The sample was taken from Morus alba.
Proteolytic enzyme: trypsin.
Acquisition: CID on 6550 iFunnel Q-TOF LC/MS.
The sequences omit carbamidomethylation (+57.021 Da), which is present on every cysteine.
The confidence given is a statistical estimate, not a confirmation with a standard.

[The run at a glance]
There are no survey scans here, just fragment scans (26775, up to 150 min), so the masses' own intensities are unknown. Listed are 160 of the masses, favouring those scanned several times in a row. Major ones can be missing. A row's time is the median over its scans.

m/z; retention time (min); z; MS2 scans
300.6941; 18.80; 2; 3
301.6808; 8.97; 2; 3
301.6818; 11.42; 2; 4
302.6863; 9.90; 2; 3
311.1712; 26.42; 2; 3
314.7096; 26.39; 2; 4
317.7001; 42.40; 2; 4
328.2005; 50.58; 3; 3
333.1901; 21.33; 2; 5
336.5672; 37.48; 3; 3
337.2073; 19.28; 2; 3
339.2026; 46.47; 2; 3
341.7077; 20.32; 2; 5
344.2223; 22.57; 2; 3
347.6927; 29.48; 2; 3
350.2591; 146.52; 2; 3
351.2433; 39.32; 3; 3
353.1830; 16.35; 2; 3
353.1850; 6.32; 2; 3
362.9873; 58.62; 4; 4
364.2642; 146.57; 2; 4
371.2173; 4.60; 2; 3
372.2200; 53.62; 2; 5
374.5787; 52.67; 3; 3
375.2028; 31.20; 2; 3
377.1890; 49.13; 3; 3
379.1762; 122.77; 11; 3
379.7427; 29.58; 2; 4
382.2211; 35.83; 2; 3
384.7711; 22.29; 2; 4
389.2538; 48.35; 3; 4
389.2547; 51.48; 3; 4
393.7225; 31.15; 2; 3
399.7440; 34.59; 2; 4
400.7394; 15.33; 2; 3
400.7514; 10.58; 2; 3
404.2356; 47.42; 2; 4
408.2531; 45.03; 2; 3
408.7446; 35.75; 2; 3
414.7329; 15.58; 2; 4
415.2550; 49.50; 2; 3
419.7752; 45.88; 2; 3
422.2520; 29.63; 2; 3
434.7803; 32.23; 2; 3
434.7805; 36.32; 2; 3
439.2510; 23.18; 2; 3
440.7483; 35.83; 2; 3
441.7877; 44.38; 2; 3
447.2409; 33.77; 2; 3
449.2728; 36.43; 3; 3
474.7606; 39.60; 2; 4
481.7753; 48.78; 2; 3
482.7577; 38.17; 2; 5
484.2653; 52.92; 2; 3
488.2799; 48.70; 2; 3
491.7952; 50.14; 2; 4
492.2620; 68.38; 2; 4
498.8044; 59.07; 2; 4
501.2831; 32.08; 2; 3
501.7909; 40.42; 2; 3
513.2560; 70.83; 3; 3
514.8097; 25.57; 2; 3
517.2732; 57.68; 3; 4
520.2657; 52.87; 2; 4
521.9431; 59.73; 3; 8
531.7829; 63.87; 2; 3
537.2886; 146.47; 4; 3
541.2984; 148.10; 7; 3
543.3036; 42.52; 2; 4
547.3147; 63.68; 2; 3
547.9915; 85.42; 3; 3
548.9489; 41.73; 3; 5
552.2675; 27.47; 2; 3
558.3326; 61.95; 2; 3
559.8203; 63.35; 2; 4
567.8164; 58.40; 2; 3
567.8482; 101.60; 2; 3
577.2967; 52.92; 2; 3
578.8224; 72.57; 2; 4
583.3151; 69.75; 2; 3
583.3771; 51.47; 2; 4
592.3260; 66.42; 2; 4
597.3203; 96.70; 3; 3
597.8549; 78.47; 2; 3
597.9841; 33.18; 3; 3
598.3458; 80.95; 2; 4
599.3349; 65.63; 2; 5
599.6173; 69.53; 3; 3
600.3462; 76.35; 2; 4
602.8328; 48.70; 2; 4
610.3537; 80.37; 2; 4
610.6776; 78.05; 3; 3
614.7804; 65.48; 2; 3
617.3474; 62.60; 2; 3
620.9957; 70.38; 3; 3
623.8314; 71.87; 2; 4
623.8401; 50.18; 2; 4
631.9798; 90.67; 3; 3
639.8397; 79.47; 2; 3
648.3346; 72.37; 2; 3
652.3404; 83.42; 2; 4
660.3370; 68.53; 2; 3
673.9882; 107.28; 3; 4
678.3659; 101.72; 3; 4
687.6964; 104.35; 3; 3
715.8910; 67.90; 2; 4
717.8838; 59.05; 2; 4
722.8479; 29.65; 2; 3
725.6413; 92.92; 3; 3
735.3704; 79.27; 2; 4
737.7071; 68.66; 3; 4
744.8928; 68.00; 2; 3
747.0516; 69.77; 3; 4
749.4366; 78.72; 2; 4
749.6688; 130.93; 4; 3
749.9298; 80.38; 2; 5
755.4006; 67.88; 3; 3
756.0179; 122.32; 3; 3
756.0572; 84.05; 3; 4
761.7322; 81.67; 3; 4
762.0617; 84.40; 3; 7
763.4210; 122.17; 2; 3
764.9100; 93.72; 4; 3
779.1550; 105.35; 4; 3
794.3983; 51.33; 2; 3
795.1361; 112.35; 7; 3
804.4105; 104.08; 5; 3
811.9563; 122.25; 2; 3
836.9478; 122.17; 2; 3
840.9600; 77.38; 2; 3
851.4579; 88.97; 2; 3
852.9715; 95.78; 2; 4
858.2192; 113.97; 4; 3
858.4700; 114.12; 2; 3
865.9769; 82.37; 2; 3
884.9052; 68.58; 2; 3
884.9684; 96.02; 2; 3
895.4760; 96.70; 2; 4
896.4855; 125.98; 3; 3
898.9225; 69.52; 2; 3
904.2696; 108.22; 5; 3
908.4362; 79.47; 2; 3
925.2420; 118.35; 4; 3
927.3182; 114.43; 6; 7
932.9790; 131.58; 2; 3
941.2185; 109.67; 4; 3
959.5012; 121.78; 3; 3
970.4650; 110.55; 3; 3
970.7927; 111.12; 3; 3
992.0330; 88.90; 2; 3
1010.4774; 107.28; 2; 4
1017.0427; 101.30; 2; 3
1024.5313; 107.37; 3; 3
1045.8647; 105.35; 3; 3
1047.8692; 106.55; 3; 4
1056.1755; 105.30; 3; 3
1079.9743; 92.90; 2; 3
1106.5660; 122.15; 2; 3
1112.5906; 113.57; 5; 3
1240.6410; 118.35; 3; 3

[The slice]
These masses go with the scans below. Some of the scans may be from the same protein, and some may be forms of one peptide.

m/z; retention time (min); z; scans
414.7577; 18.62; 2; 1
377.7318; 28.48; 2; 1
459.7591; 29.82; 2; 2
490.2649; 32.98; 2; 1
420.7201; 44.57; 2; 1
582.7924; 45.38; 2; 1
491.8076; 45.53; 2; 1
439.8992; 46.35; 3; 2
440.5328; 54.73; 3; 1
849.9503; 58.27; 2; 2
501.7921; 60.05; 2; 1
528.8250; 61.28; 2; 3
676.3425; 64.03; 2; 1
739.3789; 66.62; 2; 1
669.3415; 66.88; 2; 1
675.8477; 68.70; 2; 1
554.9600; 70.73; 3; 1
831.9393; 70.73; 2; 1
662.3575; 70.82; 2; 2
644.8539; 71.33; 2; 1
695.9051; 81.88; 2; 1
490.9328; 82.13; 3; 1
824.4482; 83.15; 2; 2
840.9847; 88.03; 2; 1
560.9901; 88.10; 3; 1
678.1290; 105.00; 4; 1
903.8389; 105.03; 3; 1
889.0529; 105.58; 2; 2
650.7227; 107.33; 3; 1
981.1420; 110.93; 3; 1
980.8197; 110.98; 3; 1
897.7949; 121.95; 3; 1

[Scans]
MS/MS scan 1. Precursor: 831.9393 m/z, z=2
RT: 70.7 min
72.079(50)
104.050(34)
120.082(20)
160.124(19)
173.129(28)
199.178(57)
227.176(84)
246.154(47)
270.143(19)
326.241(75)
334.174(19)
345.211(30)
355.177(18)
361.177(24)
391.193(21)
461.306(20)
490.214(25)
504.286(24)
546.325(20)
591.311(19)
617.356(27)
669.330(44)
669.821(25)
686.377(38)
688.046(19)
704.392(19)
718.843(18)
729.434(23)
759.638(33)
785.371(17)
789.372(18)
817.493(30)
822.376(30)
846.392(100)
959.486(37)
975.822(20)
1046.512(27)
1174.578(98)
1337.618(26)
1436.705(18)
Identified fragments:
246.15  y2 +AR
361.18  y3 +D
789.37  y7
846.39  y8 +G
959.49  y9 +L
1046.51  y10 +S
1174.58  y12 +GA
1337.62  y13 +Y
669.33  y13^2
1436.71  y14 +V
718.84  y14^2
227.18  b2 +IL
326.24  b3 +V
546.33  b5 +YG
617.36  b6 +A
704.39  b7 +S
817.49  b8 +L
686.38  b7-H2O
199.18  a2
391.19  int VYGA
72.08  imm(V)
Putative peptide: ILVYGASLGGEIEDAR - almost certain
Protein: Glutathione reductase (GR, A0A6G8IU05, Morus alba)

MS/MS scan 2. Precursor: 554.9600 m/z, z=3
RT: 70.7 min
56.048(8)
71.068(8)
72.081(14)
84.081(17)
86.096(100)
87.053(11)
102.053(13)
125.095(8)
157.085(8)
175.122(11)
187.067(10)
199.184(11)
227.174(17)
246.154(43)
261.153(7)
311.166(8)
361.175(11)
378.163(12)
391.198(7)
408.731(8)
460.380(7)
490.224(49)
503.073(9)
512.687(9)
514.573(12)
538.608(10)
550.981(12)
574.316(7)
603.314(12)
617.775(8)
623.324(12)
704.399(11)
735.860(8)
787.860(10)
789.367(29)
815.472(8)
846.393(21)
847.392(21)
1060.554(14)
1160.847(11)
The same neutral mass as scan 1, in a different charge state and at about the same time. Shared peaks include scan 1's b2, b7, y2, y7 and y8.
Identified fragments:
175.12  y1 +R
246.15  y2 +A
490.22  y4 +ED
603.31  y5 +I
789.37  y7 +GE
846.39  y8 +G
227.17  b2 +IL
704.40  b7
1060.55  b11
199.18  a2
391.20  int VYGA
72.08  imm(V)
86.10  imm(L/I)
102.05  imm(E)
847.39  y8 M+1
Putative peptide: ILVYGASLGGEIEDAR - almost certain
Protein: Glutathione reductase (GR, A0A6G8IU05, Morus alba)

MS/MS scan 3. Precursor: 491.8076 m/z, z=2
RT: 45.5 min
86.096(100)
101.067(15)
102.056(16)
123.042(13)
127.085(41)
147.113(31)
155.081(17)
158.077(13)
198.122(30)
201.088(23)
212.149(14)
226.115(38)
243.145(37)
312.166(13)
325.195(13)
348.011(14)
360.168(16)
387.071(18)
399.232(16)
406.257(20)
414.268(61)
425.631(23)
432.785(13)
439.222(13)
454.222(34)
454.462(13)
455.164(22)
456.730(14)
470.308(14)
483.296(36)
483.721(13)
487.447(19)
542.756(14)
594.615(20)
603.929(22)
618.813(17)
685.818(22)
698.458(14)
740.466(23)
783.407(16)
Identified fragments: no assignments
Putative peptide: none found

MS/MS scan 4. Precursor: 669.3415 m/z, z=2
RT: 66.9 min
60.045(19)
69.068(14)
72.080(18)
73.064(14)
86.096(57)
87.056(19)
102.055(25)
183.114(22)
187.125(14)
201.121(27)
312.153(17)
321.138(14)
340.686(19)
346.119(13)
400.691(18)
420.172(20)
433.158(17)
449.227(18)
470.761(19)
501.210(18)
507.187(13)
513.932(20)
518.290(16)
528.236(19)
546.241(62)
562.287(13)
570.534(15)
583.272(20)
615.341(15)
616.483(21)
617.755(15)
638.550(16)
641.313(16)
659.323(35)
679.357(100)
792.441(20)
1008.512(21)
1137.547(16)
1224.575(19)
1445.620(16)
Identified fragments:
679.36  y5
792.44  y6 +I
1008.51  y8 +SE
1137.55  y9 +E
1224.58  y10 +S
201.12  b2 +IS
546.24  b5 +ESE
659.32  b6 +I
183.11  b2-H2O
312.15  b3-H2O
528.24  b5-H2O
641.31  b6-H2O
433.16  int SESE
60.05  imm(S)
86.10  imm(L/I)
102.06  imm(E)
Putative peptide: ISESEIPFPYR - almost certain
Protein: DA protein (A0A6C0TJ96, Morus alba)

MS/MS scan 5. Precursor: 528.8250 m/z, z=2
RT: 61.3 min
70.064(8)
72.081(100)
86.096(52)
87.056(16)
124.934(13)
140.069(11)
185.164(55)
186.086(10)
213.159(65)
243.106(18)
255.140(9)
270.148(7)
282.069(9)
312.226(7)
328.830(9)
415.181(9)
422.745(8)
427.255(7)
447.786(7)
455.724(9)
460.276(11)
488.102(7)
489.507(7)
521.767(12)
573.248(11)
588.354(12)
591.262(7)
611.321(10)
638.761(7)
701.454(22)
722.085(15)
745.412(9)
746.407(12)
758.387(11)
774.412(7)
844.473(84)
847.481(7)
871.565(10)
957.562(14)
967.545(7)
Identified fragments:
460.28  y4
745.41  y7 +DGL
844.47  y8 +V
422.75  y8^2
957.56  y9 +L
213.16  b2 +VL
312.23  b3 +V
427.26  b4 +D
185.16  a2
415.18  int DGLE
72.08  imm(V)
86.10  imm(L/I)
Putative peptide: VLVDGLEIAK - highly likely
Protein: T-complex protein 1 subunit zeta (L484_008659, W9SBA0, Morus notabilis)

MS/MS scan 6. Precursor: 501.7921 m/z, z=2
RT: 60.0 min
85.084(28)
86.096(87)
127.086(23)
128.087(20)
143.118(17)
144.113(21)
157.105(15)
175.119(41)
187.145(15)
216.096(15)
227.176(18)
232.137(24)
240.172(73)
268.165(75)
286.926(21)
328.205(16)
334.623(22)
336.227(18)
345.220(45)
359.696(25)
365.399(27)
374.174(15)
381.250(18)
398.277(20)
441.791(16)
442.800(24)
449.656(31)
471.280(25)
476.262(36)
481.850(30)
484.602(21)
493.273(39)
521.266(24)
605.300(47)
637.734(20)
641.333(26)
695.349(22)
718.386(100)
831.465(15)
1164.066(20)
Identified fragments:
175.12  y1 +R
232.14  y2 +G
345.22  y3 +I
476.26  y4 +M
605.30  y5 +E
718.39  y6 +L
359.70  y6^2
831.47  y7 +L
398.28  b3 +K[+43.0058]LL
157.11  y1-H2O
268.17  b2-NH3
381.25  b3-NH3
641.33  b5-NH3
144.11  a1
493.27  p-NH3^2
86.10  imm(L/I)
Putative peptide: K[+43.0058]LLEMIGR - more likely than not or [+43.0058]-KLLEMIGR - less likely
Same sequence; the site is what is uncertain.
Protein: 26S proteasome non-ATPase regulatory subunit 4 homolog (L484_026664, W9T0R3, Morus notabilis)

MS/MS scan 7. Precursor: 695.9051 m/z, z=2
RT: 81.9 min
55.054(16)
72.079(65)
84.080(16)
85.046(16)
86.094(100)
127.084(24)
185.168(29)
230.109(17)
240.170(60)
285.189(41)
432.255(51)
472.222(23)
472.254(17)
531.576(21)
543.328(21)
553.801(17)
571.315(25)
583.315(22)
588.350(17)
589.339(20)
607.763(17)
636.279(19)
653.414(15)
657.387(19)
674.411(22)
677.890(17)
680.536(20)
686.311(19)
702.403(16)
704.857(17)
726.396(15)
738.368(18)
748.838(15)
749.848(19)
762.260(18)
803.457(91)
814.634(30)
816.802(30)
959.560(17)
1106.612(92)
Identified fragments: no assignments
Putative peptide: none found

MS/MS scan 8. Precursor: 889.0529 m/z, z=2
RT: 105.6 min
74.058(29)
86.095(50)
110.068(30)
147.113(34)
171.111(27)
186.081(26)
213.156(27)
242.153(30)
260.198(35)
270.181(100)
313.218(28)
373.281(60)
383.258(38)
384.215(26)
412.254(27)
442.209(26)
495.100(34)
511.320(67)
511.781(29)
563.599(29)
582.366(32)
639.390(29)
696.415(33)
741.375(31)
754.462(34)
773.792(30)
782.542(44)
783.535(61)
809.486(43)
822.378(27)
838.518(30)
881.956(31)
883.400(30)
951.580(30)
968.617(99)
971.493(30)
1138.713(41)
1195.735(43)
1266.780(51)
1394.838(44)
Identified fragments:
147.11  y1 +K
260.20  y2 +I
373.28  y3 +L
783.54  y7
968.62  y9 +GQ
1138.71  y11 +GI
1195.74  y12 +G
1266.78  y13 +A
1394.84  y15 +GA
754.46  y16^2 +L
171.11  b2 +VA
270.18  b3 +V
383.26  b4 +L
511.32  b6 +GA
582.37  b7 +A
639.39  b8 +G
696.42  b9 +G
809.49  b10 +I
951.58  y9-NH3
86.10  imm(L/I)
Putative peptide: VAVLGAAGGIGQPLSLLIK - almost certain
Protein: Malate dehydrogenase (L484_015952, W9QNR6, Morus notabilis)

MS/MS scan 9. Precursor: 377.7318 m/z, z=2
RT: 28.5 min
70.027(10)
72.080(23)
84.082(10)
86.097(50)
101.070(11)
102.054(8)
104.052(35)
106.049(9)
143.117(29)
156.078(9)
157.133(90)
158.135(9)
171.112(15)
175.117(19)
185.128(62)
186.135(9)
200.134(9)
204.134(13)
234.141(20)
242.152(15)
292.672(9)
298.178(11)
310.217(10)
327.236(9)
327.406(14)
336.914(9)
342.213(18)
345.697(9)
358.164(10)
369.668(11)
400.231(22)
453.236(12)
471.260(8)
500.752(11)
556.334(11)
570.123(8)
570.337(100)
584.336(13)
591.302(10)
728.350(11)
Identified fragments:
175.12  y1 +R
400.23  y3 +QP
570.34  y5 +GL
342.21  y6^2 +L
185.13  b2 +AL
242.15  b3 +G
157.13  a2
143.12  int LG-CO
171.11  int LG
86.10  imm(L/I)
101.07  imm(Q)
158.14  a2 M+1
Putative peptide: ALGLQPR - highly likely
Protein: Alpha-galactosidase (L484_011230, W9SAU4, Morus notabilis)

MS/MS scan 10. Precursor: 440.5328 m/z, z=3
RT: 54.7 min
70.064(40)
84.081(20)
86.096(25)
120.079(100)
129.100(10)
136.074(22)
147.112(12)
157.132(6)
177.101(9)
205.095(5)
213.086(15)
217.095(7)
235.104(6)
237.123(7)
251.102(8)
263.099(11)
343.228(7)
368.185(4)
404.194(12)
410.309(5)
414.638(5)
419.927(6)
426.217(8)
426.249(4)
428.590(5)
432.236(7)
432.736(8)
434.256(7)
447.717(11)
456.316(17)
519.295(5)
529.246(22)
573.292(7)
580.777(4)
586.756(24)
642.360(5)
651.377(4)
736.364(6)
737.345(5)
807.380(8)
Identified fragments:
426.22  y3 +HNR
573.29  y4 +F
736.36  y5 +Y
807.38  y6 +A
404.19  y6^2
447.72  y7^2 +S
529.25  y8^2 +Y
586.76  y9^2 +D
263.10  b2 +FD
235.10  a2
251.10  int YS
120.08  imm(F)
136.07  imm(Y)
Putative peptide: FDYSAYFHNR - almost certain
Protein: Polygalacturonase inhibitor (L484_028061, W9SWB8, Morus notabilis)

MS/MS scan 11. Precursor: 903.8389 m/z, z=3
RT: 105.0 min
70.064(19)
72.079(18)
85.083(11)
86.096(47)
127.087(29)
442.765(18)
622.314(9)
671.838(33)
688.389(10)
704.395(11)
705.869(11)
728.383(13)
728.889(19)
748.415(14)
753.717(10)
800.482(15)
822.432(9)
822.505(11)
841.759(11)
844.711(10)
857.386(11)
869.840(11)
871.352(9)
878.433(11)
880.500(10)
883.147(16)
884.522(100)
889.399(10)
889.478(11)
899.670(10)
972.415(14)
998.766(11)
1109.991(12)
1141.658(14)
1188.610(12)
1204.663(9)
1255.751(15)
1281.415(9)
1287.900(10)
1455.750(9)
Identified fragments:
688.39  y6
884.52  y8 +PV
442.77  y8^2
1141.66  y11 +GSL
1204.66  y21^2
671.84  b11^2
1455.75  b12 +I
728.38  b12^2
70.06  imm(P)
72.08  imm(V)
86.10  imm(L/I)
728.89  b12^2 M+1
Putative peptide: SLTYLDLNHNK[+43.0058]IIGSLPVGLTELR - less likely
Protein: Polygalacturonase inhibitor (L484_028061, W9SWB8, Morus notabilis), if the peptide is right

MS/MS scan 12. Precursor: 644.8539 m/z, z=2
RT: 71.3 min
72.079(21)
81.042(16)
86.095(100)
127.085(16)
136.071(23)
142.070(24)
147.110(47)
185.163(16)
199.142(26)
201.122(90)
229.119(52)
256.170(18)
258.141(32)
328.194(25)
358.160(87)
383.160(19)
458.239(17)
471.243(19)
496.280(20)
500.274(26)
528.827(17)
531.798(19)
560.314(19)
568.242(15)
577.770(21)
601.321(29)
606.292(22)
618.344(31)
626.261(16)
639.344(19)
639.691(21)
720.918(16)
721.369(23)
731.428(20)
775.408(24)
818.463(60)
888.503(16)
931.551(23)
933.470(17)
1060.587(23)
Identified fragments:
147.11  y1 +K
618.34  y5
731.43  y6 +I
818.46  y7 +S
931.55  y8 +L
1060.59  y9 +E
229.12  b2 +DI
358.16  b3 +E
471.24  b4 +L
258.14  y2-NH3
500.27  y4-NH3
601.32  y5-NH3
201.12  a2
86.10  imm(L/I)
Putative peptide: DIELSITELQK - almost certain
Protein: ATP synthase subunit gamma, mitochondrial (L484_007110, W9RZL6, Morus notabilis)

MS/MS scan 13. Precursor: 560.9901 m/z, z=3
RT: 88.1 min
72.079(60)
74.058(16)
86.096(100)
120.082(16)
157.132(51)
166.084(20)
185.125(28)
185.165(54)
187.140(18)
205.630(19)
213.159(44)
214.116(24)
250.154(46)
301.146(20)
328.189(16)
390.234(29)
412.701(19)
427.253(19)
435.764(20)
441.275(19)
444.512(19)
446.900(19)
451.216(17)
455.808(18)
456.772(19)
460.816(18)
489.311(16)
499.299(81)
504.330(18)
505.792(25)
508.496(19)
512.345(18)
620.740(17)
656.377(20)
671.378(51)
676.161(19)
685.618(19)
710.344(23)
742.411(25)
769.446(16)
Identified fragments:
499.30  y5
250.15  y5^2
671.38  y7 +AT
742.41  y8 +A
213.16  b2 +VL
427.25  b4 +VD
185.17  a2
214.12  int AAA
72.08  imm(V)
74.06  imm(T)
86.10  imm(L/I)
Putative peptide: VLVDIVSAAAAATPGLGR - highly likely
Protein: dynamin GTPase (L484_012638, W9SHM5, Morus notabilis)

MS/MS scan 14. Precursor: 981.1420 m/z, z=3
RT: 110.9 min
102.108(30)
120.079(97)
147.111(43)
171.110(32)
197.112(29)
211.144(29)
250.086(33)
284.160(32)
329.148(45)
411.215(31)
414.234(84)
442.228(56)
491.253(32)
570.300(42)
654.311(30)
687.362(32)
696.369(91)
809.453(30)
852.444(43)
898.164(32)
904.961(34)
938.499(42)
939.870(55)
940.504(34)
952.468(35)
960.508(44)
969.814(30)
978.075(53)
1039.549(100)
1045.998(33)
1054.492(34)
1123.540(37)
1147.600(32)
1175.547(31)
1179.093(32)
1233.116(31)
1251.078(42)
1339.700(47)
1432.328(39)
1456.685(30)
Identified fragments:
147.11  y1 +K
696.37  y6
809.45  y7 +L
938.50  y8 +E
1039.55  y9 +T
1339.70  y12 +SNV
171.11  b2 +GL
442.23  b5 +N[+0.9840]GV
654.31  b7 +PD
852.44  b9 +VV
1456.69  b14-H2O
414.23  a5
120.08  imm(F)
Putative peptide: GLN[+0.9840]GVPDVVECSFVQSNVTELPFFASK - highly likely
Protein: Malate dehydrogenase (L484_018688, W9S9W9, Morus notabilis)

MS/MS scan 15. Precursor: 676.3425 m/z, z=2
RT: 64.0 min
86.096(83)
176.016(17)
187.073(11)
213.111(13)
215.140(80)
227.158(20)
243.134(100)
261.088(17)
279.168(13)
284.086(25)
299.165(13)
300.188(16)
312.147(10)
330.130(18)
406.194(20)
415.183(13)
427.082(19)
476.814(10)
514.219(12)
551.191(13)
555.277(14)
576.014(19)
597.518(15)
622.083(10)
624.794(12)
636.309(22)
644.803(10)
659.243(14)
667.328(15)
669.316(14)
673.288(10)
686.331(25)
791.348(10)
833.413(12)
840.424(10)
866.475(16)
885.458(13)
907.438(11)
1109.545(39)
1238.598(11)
Identified fragments:
406.19  y4
866.48  y8
1109.55  y11 +GDA
555.28  y11^2
1238.60  y12 +E
243.13  b2 +LE
415.18  b4 +GD
686.33  b7 +ASL
215.14  a2
667.33  p-H2O^2
187.07  int EG
86.10  imm(L/I)
Putative peptide: LEGDASLLFGSDK - almost certain
Protein: Polygalacturonase inhibitor (L484_028061, W9SWB8, Morus notabilis)

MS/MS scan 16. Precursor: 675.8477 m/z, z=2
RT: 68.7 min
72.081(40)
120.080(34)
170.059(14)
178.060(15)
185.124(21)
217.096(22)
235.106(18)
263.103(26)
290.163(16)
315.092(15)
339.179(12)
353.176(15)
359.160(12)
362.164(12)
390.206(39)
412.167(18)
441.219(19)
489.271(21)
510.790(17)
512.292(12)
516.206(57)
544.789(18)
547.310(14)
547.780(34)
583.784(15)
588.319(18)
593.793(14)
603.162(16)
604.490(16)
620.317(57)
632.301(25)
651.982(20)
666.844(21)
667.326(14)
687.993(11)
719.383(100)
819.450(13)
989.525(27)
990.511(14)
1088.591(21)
Identified fragments:
390.21  y4
489.27  y5 +V
620.32  y6 +M
719.38  y7 +V
989.53  y10 +GNV
1088.59  y11 +V
544.79  y11^2
263.10  b2 +FD
632.30  b6
593.79  y12-NH3^2
516.21  b5-NH3
235.11  a2
666.84  p-H2O^2
667.33  p-NH3^2
72.08  imm(V)
120.08  imm(F)
Putative peptide: FDVGNVVMVTGGR - almost certain
Protein: 40S ribosomal protein S4 (L484_006934, W9QN52, Morus notabilis)

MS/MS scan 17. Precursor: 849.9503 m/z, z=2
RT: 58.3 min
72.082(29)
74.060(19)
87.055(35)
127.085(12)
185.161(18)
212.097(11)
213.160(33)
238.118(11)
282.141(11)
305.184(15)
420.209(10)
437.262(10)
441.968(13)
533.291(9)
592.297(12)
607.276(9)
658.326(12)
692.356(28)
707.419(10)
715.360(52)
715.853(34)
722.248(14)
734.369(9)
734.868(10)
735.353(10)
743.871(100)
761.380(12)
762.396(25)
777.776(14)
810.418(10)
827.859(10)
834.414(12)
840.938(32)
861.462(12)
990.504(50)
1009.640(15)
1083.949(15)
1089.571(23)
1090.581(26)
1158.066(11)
Identified fragments:
305.18  y3 +GTK
420.21  y4 +D
533.29  y5 +L
762.40  y7 +TQ
861.46  y8 +V
990.50  y9 +E
1089.57  y10 +V
715.36  y13^2 +PNE
743.87  y14^2 +G
213.16  b2 +LV
658.33  y12-NH3^2
734.87  y14-H2O^2
735.35  y14-NH3^2
692.36  b7-NH3
840.94  p-H2O^2
72.08  imm(V)
74.06  imm(T)
87.06  imm(N)
1090.58  y10 M+1
Putative peptide: LVGPNEVEVTQLDGTK - almost certain
Protein: Glutathione reductase (GR, A0A6G8IU05, Morus alba)

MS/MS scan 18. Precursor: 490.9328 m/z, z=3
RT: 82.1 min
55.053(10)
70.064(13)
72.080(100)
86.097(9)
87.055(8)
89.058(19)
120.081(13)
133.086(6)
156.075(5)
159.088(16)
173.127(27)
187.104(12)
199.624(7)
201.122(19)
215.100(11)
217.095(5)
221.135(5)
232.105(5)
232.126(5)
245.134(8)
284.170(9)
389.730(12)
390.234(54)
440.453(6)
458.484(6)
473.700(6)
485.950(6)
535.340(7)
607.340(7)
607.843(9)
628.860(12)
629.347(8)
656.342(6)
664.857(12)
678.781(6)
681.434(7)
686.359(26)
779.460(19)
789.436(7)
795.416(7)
Identified fragments: no assignments
Putative peptide: unknown

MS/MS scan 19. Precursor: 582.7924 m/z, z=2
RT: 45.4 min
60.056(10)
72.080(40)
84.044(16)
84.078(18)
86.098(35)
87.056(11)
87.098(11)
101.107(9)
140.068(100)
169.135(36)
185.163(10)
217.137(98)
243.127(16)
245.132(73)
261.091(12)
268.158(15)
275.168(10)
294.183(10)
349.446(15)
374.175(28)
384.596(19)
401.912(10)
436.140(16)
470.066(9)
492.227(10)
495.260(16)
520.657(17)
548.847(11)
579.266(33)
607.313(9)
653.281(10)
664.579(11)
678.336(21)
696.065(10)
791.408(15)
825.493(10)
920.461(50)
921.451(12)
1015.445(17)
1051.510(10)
Identified fragments:
492.23  y4
579.27  y5 +S
678.34  y6 +V
791.41  y7 +L
920.46  y8 +E
1051.51  y9 +M
245.13  b2 +LM
374.18  b3 +E
217.14  a2
261.09  int ME
72.08  imm(V)
84.04  imm(E-H2O)
86.10  imm(L/I)
101.11  imm(K)
Putative peptide: LMELVSESEK - almost certain
Protein: Uncharacterized protein (L484_013791, W9QQG0, Morus notabilis)

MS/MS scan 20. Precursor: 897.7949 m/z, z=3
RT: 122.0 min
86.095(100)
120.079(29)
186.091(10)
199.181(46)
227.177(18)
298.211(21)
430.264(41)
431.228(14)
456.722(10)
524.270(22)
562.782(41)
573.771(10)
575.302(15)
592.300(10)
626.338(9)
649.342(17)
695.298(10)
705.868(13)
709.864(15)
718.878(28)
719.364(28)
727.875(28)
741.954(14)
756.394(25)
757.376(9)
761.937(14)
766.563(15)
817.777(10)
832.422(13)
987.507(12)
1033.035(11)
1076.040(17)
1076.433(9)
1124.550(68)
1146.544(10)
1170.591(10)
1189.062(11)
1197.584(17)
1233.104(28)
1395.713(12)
Identified fragments:
430.26  y4
756.39  y7 +PND
1124.55  y11
562.78  y11^2
1395.71  y14 +ASL
1197.58  y23^2
1233.10  y24^2 +A
227.18  b2 +LL
298.21  b3 +A
1189.06  y23-NH3^2
199.18  a2
86.10  imm(L/I)
120.08  imm(F)
Putative peptide: LLADQSFVSSILASLPGVDPNDPSVK with a sodium ion in place of a proton (+21.982 Da) (unlocalised) - about even
Protein: 26S proteasome non-ATPase regulatory subunit 4 homolog (L484_026664, W9T0R3, Morus notabilis), if the peptide is right

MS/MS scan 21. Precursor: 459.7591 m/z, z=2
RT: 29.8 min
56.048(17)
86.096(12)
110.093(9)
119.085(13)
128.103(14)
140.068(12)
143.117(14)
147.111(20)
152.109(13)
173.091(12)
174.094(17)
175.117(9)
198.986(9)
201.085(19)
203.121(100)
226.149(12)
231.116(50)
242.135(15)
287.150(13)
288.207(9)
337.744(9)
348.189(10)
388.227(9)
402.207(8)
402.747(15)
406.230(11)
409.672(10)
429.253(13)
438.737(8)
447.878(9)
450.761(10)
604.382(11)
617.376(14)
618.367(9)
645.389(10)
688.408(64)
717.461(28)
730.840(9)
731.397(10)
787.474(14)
Identified fragments:
175.12  y1 +R
288.21  y2 +L
617.38  y5 +ASK[+43.0058]
688.41  y6 +A
787.47  y7 +V
231.12  b2 +MV
203.12  a2
450.76  p-H2O^2
86.10  imm(L/I)
Putative peptide: MVAASK[+43.0058]LR - highly likely
Protein: ATP synthase subunit gamma, mitochondrial (L484_007110, W9RZL6, Morus notabilis)

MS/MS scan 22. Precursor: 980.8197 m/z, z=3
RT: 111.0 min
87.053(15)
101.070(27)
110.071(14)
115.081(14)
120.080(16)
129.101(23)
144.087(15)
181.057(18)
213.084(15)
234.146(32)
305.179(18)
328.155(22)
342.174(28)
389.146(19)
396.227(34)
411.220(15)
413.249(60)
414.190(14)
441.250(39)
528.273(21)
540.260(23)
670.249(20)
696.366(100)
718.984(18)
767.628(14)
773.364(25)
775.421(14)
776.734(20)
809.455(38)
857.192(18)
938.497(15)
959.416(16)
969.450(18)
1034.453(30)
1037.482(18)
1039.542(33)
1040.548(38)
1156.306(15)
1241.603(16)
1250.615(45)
Compared with scan 14, this peptide measures about 0.97 Da lighter. The peaks in common include that scan's y6, y7, y8 and y9. Moved by the same mass: that scan's b5 to 441.25.
Identified fragments:
234.15  y2 +SK
305.18  y3 +A
696.37  y6 +PFF
809.46  y7 +L
938.50  y8 +E
1039.54  y9 +T
1250.62  y22^2
342.17  b4
441.25  b5 +V
129.10  y1-H2O
144.09  y3-H2O^2
396.23  y7-H2O^2
1241.60  y22-H2O^2
413.25  a5
389.15  int VEC
411.22  int VPDV
101.07  imm(Q)
120.08  imm(F)
1040.55  y9 M+1
Putative peptide: GLNGVPDVVECSFVQSNVTELPFFASK - highly likely
Protein: Malate dehydrogenase (L484_018688, W9S9W9, Morus notabilis)

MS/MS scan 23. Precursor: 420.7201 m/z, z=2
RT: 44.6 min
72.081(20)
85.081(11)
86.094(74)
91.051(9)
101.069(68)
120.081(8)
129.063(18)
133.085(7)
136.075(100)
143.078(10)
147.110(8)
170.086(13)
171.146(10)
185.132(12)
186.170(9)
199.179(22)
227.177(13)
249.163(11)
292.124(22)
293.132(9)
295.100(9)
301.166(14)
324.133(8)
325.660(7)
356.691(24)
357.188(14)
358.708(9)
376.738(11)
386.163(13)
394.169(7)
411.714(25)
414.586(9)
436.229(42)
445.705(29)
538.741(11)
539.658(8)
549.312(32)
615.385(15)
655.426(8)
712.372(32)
Identified fragments:
436.23  y3 +NFR
549.31  y4 +L
712.37  y5 +Y
356.69  y5^2
129.06  b2 +GA
292.12  b3 +Y
101.07  a2
411.71  p-H2O^2
86.09  imm(L/I)
120.08  imm(F)
136.08  imm(Y)
Putative peptide: GAYLNFR - more likely than not
Protein: DA protein (A0A6C0TJ96, Morus alba), if the peptide is right

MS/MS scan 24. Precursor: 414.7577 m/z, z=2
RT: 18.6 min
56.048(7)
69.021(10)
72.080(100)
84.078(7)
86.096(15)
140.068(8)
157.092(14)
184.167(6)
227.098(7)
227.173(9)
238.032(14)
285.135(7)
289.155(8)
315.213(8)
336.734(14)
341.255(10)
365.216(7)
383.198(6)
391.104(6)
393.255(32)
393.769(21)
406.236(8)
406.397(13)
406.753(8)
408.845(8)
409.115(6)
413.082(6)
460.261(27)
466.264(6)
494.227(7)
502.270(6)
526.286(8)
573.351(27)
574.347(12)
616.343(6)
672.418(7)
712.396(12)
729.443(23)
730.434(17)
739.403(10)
Identified fragments:
460.26  y3 +K[+43.0058]NR
573.35  y4 +I
672.42  y5 +V
729.44  y6 +G
365.22  y6^2
406.24  p-NH3^2
72.08  imm(V)
86.10  imm(L/I)
Putative peptide: VGVIK[+43.0058]NR - highly likely
Protein: 40S ribosomal protein S4 (L484_006934, W9QN52, Morus notabilis)

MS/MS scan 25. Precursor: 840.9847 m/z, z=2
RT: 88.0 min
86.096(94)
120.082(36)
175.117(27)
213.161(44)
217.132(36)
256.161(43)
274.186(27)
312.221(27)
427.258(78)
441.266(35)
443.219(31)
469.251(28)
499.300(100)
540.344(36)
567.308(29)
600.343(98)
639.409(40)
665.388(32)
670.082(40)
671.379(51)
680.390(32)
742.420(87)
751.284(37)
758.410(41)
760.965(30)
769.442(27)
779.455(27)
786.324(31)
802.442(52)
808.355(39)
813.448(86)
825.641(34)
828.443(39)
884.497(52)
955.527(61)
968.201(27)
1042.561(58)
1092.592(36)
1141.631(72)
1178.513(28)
Same neutral mass as scan 13, in a different charge state and at about the same time. The peaks in common include that scan's b2, b4, y5, y7 and y8.
Identified fragments:
175.12  y1 +R
499.30  y5
600.34  y6 +T
671.38  y7 +A
742.42  y8 +A
813.45  y9 +A
884.50  y10 +A
955.53  y11 +A
1042.56  y12 +S
1141.63  y13 +V
213.16  b2 +VL
427.26  b4 +VD
540.34  b5 +I
639.41  b6 +V
779.46  b8-H2O
86.10  imm(L/I)
Putative peptide: VLVDIVSAAAAATPGLGR - almost certain
Protein: dynamin GTPase (L484_012638, W9SHM5, Morus notabilis)

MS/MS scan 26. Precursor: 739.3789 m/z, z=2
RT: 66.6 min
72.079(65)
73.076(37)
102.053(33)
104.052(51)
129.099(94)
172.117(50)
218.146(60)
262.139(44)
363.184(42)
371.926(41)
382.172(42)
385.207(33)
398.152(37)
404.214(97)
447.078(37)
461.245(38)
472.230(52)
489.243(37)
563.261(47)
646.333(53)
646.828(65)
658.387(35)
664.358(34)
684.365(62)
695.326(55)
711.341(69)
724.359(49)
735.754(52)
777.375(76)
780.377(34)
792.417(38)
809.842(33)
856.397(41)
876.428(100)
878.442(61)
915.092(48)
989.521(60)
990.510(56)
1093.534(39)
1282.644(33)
Identified fragments:
262.14  y2 +DK
363.18  y3 +T
563.26  y5 +AE
777.38  y7 +VD
876.43  y8 +V
989.52  y9 +L
646.33  y11^2 +MK[+43.0058]
489.24  b4
472.23  b4-NH3
684.37  b6-NH3
385.21  int VVDA
72.08  imm(V)
104.05  imm(M)
Putative peptide: SVMK[+43.0058]LVVDAETDK - highly likely
Protein: Glutathione reductase (GR, A0A6G8IU05, Morus alba)

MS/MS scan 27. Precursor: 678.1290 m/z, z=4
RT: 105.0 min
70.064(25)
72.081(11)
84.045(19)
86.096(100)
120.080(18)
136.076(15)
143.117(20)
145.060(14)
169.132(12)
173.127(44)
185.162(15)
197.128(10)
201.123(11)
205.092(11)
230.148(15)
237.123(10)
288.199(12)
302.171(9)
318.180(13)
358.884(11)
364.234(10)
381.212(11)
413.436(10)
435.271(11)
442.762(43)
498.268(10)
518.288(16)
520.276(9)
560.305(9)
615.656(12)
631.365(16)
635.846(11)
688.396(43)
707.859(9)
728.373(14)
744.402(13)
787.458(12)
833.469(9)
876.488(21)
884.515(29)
Identified fragments:
288.20  y2 +LR
518.29  y4 +TE
631.37  y5 +L
688.40  y6 +G
787.46  y7 +V
884.52  y8 +P
442.76  y8^2
201.12  b2 +SL
302.17  b3 +T
728.37  b12^2
560.31  b5-H2O
173.13  a2
145.06  int GS
169.13  int PV-CO
197.13  int PV
70.06  imm(P)
72.08  imm(V)
84.05  imm(E-H2O)
86.10  imm(L/I)
136.08  imm(Y)
Putative peptide: SLTYLDLNHNK[+43.0058]IIGSLPVGLTELR - less likely
Protein: Polygalacturonase inhibitor (L484_028061, W9SWB8, Morus notabilis), if the peptide is right

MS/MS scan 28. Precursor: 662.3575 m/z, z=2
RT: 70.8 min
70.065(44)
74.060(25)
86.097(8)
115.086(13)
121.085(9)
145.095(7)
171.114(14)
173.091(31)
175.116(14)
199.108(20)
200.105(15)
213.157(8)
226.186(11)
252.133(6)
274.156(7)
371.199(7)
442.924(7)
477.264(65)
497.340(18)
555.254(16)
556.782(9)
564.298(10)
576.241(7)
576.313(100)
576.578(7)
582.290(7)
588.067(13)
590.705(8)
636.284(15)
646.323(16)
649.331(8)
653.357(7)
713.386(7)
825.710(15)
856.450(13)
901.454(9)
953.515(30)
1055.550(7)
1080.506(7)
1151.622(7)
Identified fragments:
175.12  y1 +R
646.32  y5
953.52  y8 +PPI
477.26  y8^2
1151.62  y10 +PT
576.31  y10^2
173.09  b2 +TA
371.20  b4 +PT
252.13  b3-H2O
74.06  a1
145.10  a2
653.36  p-H2O^2
199.11  int PT
70.07  imm(P)
86.10  imm(L/I)
Putative peptide: TAPTPPIGLWDR - highly likely
Protein: SHSP domain-containing protein (L484_027612, W9RCI5, Morus notabilis)

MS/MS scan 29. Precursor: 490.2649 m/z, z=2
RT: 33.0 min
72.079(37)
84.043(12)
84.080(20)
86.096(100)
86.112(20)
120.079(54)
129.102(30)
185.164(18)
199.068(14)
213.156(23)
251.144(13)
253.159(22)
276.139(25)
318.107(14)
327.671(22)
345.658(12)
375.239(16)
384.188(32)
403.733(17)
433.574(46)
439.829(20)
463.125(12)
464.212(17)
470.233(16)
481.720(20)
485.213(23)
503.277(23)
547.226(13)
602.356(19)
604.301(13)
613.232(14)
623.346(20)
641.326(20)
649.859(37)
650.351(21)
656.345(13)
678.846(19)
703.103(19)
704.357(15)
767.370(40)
Identified fragments: no assignments
Putative peptide: unidentified

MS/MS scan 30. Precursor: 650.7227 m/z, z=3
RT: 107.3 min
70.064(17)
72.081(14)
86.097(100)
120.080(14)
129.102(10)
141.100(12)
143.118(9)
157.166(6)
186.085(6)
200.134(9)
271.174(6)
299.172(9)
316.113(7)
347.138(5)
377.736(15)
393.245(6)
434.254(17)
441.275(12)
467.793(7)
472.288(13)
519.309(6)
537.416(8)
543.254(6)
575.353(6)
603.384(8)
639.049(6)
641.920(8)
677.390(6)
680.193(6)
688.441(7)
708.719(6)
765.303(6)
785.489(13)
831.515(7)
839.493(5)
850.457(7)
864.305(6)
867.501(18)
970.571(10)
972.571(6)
Identified fragments:
575.35  y5
688.44  y6 +L
785.49  y7 +P
393.25  y7^2
970.57  y9 +GQ
271.17  b2 +K[+43.0058]V
441.28  b4 +AV
867.50  b10
434.25  b10^2
519.31  b12^2 +IG
129.10  y1-H2O
850.46  b10-NH3
186.09  int GQ
299.17  int IGQ
70.06  imm(P)
72.08  imm(V)
86.10  imm(L/I)
Putative peptide: K[+43.0058]VAVLGAAGGIGQPLALLMK - about even
Protein: Malate dehydrogenase (L484_018688, W9S9W9, Morus notabilis), if the peptide is right

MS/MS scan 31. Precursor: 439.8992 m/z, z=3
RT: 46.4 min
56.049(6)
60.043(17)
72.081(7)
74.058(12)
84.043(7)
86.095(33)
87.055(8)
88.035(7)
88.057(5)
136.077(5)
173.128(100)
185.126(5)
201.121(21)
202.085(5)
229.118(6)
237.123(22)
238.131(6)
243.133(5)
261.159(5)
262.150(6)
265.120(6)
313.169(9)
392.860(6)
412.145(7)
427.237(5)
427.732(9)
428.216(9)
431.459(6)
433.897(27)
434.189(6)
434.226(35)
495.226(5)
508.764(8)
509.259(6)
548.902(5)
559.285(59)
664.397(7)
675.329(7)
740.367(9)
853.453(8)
Identified fragments:
261.16  y2 +NK
313.17  y5^2 +LNH
740.37  y6 +D
853.45  y7 +L
427.24  y7^2
508.76  y8^2 +Y
559.29  y9^2 +T
201.12  b2 +SL
495.23  y4-NH3
675.33  b6-H2O
173.13  a2
433.90  p-H2O^3
434.23  p-NH3^3
229.12  int LD
237.12  int TY-CO
265.12  int TY
60.04  imm(S)
86.10  imm(L/I)
87.06  imm(N)
136.08  imm(Y)
Putative peptide: SLTYLDLNHNK - almost certain
Protein: Polygalacturonase inhibitor (L484_028061, W9SWB8, Morus notabilis)

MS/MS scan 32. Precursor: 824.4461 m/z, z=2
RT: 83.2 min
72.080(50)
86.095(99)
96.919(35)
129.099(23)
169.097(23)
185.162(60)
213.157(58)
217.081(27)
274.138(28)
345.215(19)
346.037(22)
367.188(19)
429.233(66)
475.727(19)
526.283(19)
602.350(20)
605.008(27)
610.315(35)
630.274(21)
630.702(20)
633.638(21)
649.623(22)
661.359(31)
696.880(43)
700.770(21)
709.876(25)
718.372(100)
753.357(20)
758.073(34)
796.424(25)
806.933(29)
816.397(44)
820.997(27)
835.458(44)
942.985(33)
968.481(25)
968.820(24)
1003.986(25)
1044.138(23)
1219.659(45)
Identified fragments: no assignments
Putative peptide: no confident match

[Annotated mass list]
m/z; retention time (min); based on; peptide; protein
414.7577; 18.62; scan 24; VGVIK[+43.0058]NR; 40S ribosomal protein S4 (W9QN52)
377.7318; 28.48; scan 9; ALGLQPR; Alpha-galactosidase (W9SAU4)
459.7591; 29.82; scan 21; MVAASK[+43.0058]LR; ATP synthase subunit gamma, mitochondrial (W9RZL6)
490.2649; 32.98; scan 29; not assigned; -
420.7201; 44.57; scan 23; GAYLNFR (uncertain); DA protein (A0A6C0TJ96), if the peptide is right
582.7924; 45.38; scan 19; LMELVSESEK; Uncharacterized protein (W9QQG0)
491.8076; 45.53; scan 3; not assigned; -
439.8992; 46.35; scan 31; SLTYLDLNHNK; Polygalacturonase inhibitor (W9SWB8)
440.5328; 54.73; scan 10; FDYSAYFHNR; Polygalacturonase inhibitor (W9SWB8)
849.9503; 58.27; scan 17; LVGPNEVEVTQLDGTK; Glutathione reductase (A0A6G8IU05)
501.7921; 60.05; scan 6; K[+43.0058]LLEMIGR (site uncertain); 26S proteasome non-ATPase regulatory subunit 4 homolog (W9T0R3)
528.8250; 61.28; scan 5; VLVDGLEIAK; T-complex protein 1 subunit zeta (W9SBA0)
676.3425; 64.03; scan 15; LEGDASLLFGSDK; Polygalacturonase inhibitor (W9SWB8)
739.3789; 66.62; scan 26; SVMK[+43.0058]LVVDAETDK; Glutathione reductase (A0A6G8IU05)
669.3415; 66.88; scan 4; ISESEIPFPYR; DA protein (A0A6C0TJ96)
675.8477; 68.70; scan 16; FDVGNVVMVTGGR; 40S ribosomal protein S4 (W9QN52)
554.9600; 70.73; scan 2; ILVYGASLGGEIEDAR; Glutathione reductase (A0A6G8IU05)
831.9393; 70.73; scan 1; ILVYGASLGGEIEDAR; Glutathione reductase (A0A6G8IU05)
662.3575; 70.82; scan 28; TAPTPPIGLWDR; SHSP domain-containing protein (W9RCI5)
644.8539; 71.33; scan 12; DIELSITELQK; ATP synthase subunit gamma, mitochondrial (W9RZL6)
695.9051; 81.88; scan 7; not assigned; -
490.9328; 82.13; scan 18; not assigned; -
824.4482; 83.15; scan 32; not assigned; -
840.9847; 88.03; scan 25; VLVDIVSAAAAATPGLGR; dynamin GTPase (W9SHM5)
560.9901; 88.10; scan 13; VLVDIVSAAAAATPGLGR; dynamin GTPase (W9SHM5)
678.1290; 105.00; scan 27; SLTYLDLNHNK[+43.0058]IIGSLPVGLTELR (only a guess); Polygalacturonase inhibitor (W9SWB8), if the peptide is right
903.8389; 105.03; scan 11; SLTYLDLNHNK[+43.0058]IIGSLPVGLTELR (only a guess); Polygalacturonase inhibitor (W9SWB8), if the peptide is right
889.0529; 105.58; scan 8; VAVLGAAGGIGQPLSLLIK; Malate dehydrogenase (W9QNR6)
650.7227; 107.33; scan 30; K[+43.0058]VAVLGAAGGIGQPLALLMK (only a guess); Malate dehydrogenase (W9S9W9), if the peptide is right
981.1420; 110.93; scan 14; GLN[+0.9840]GVPDVVECSFVQSNVTELPFFASK; Malate dehydrogenase (W9S9W9)
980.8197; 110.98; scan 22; GLNGVPDVVECSFVQSNVTELPFFASK; Malate dehydrogenase (W9S9W9)
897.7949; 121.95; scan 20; LLADQSFVSSILASLPGVDPNDPSVK plus a sodium ion in place of a proton (+21.982 Da), site not determined (only a guess); 26S proteasome non-ATPase regulatory subunit 4 homolog (W9T0R3), if the peptide is right

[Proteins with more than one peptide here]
- Scans 1, 2, 17 and 26: 3 peptides of Glutathione reductase (GR, A0A6G8IU05, Morus alba). These scans cover residues 80-95, 145-160 and 419-431 of its 496 residues.
- Scans 10, 15 and 31: 3 peptides of Polygalacturonase inhibitor (L484_028061, W9SWB8, Morus notabilis). These scans cover residues 227-239, 264-274 and 312-321 of its 332 residues. Scans 11 and 27 may belong here too.
- Scans 12 and 21: 2 peptides of ATP synthase subunit gamma, mitochondrial (L484_007110, W9RZL6, Morus notabilis). These scans cover residues 70-77 and 165-175 of its 326 residues.
- Scans 16 and 24: 2 peptides of 40S ribosomal protein S4 (L484_006934, W9QN52, Morus notabilis). These scans cover residues 229-241 and 246-252 of its 318 residues.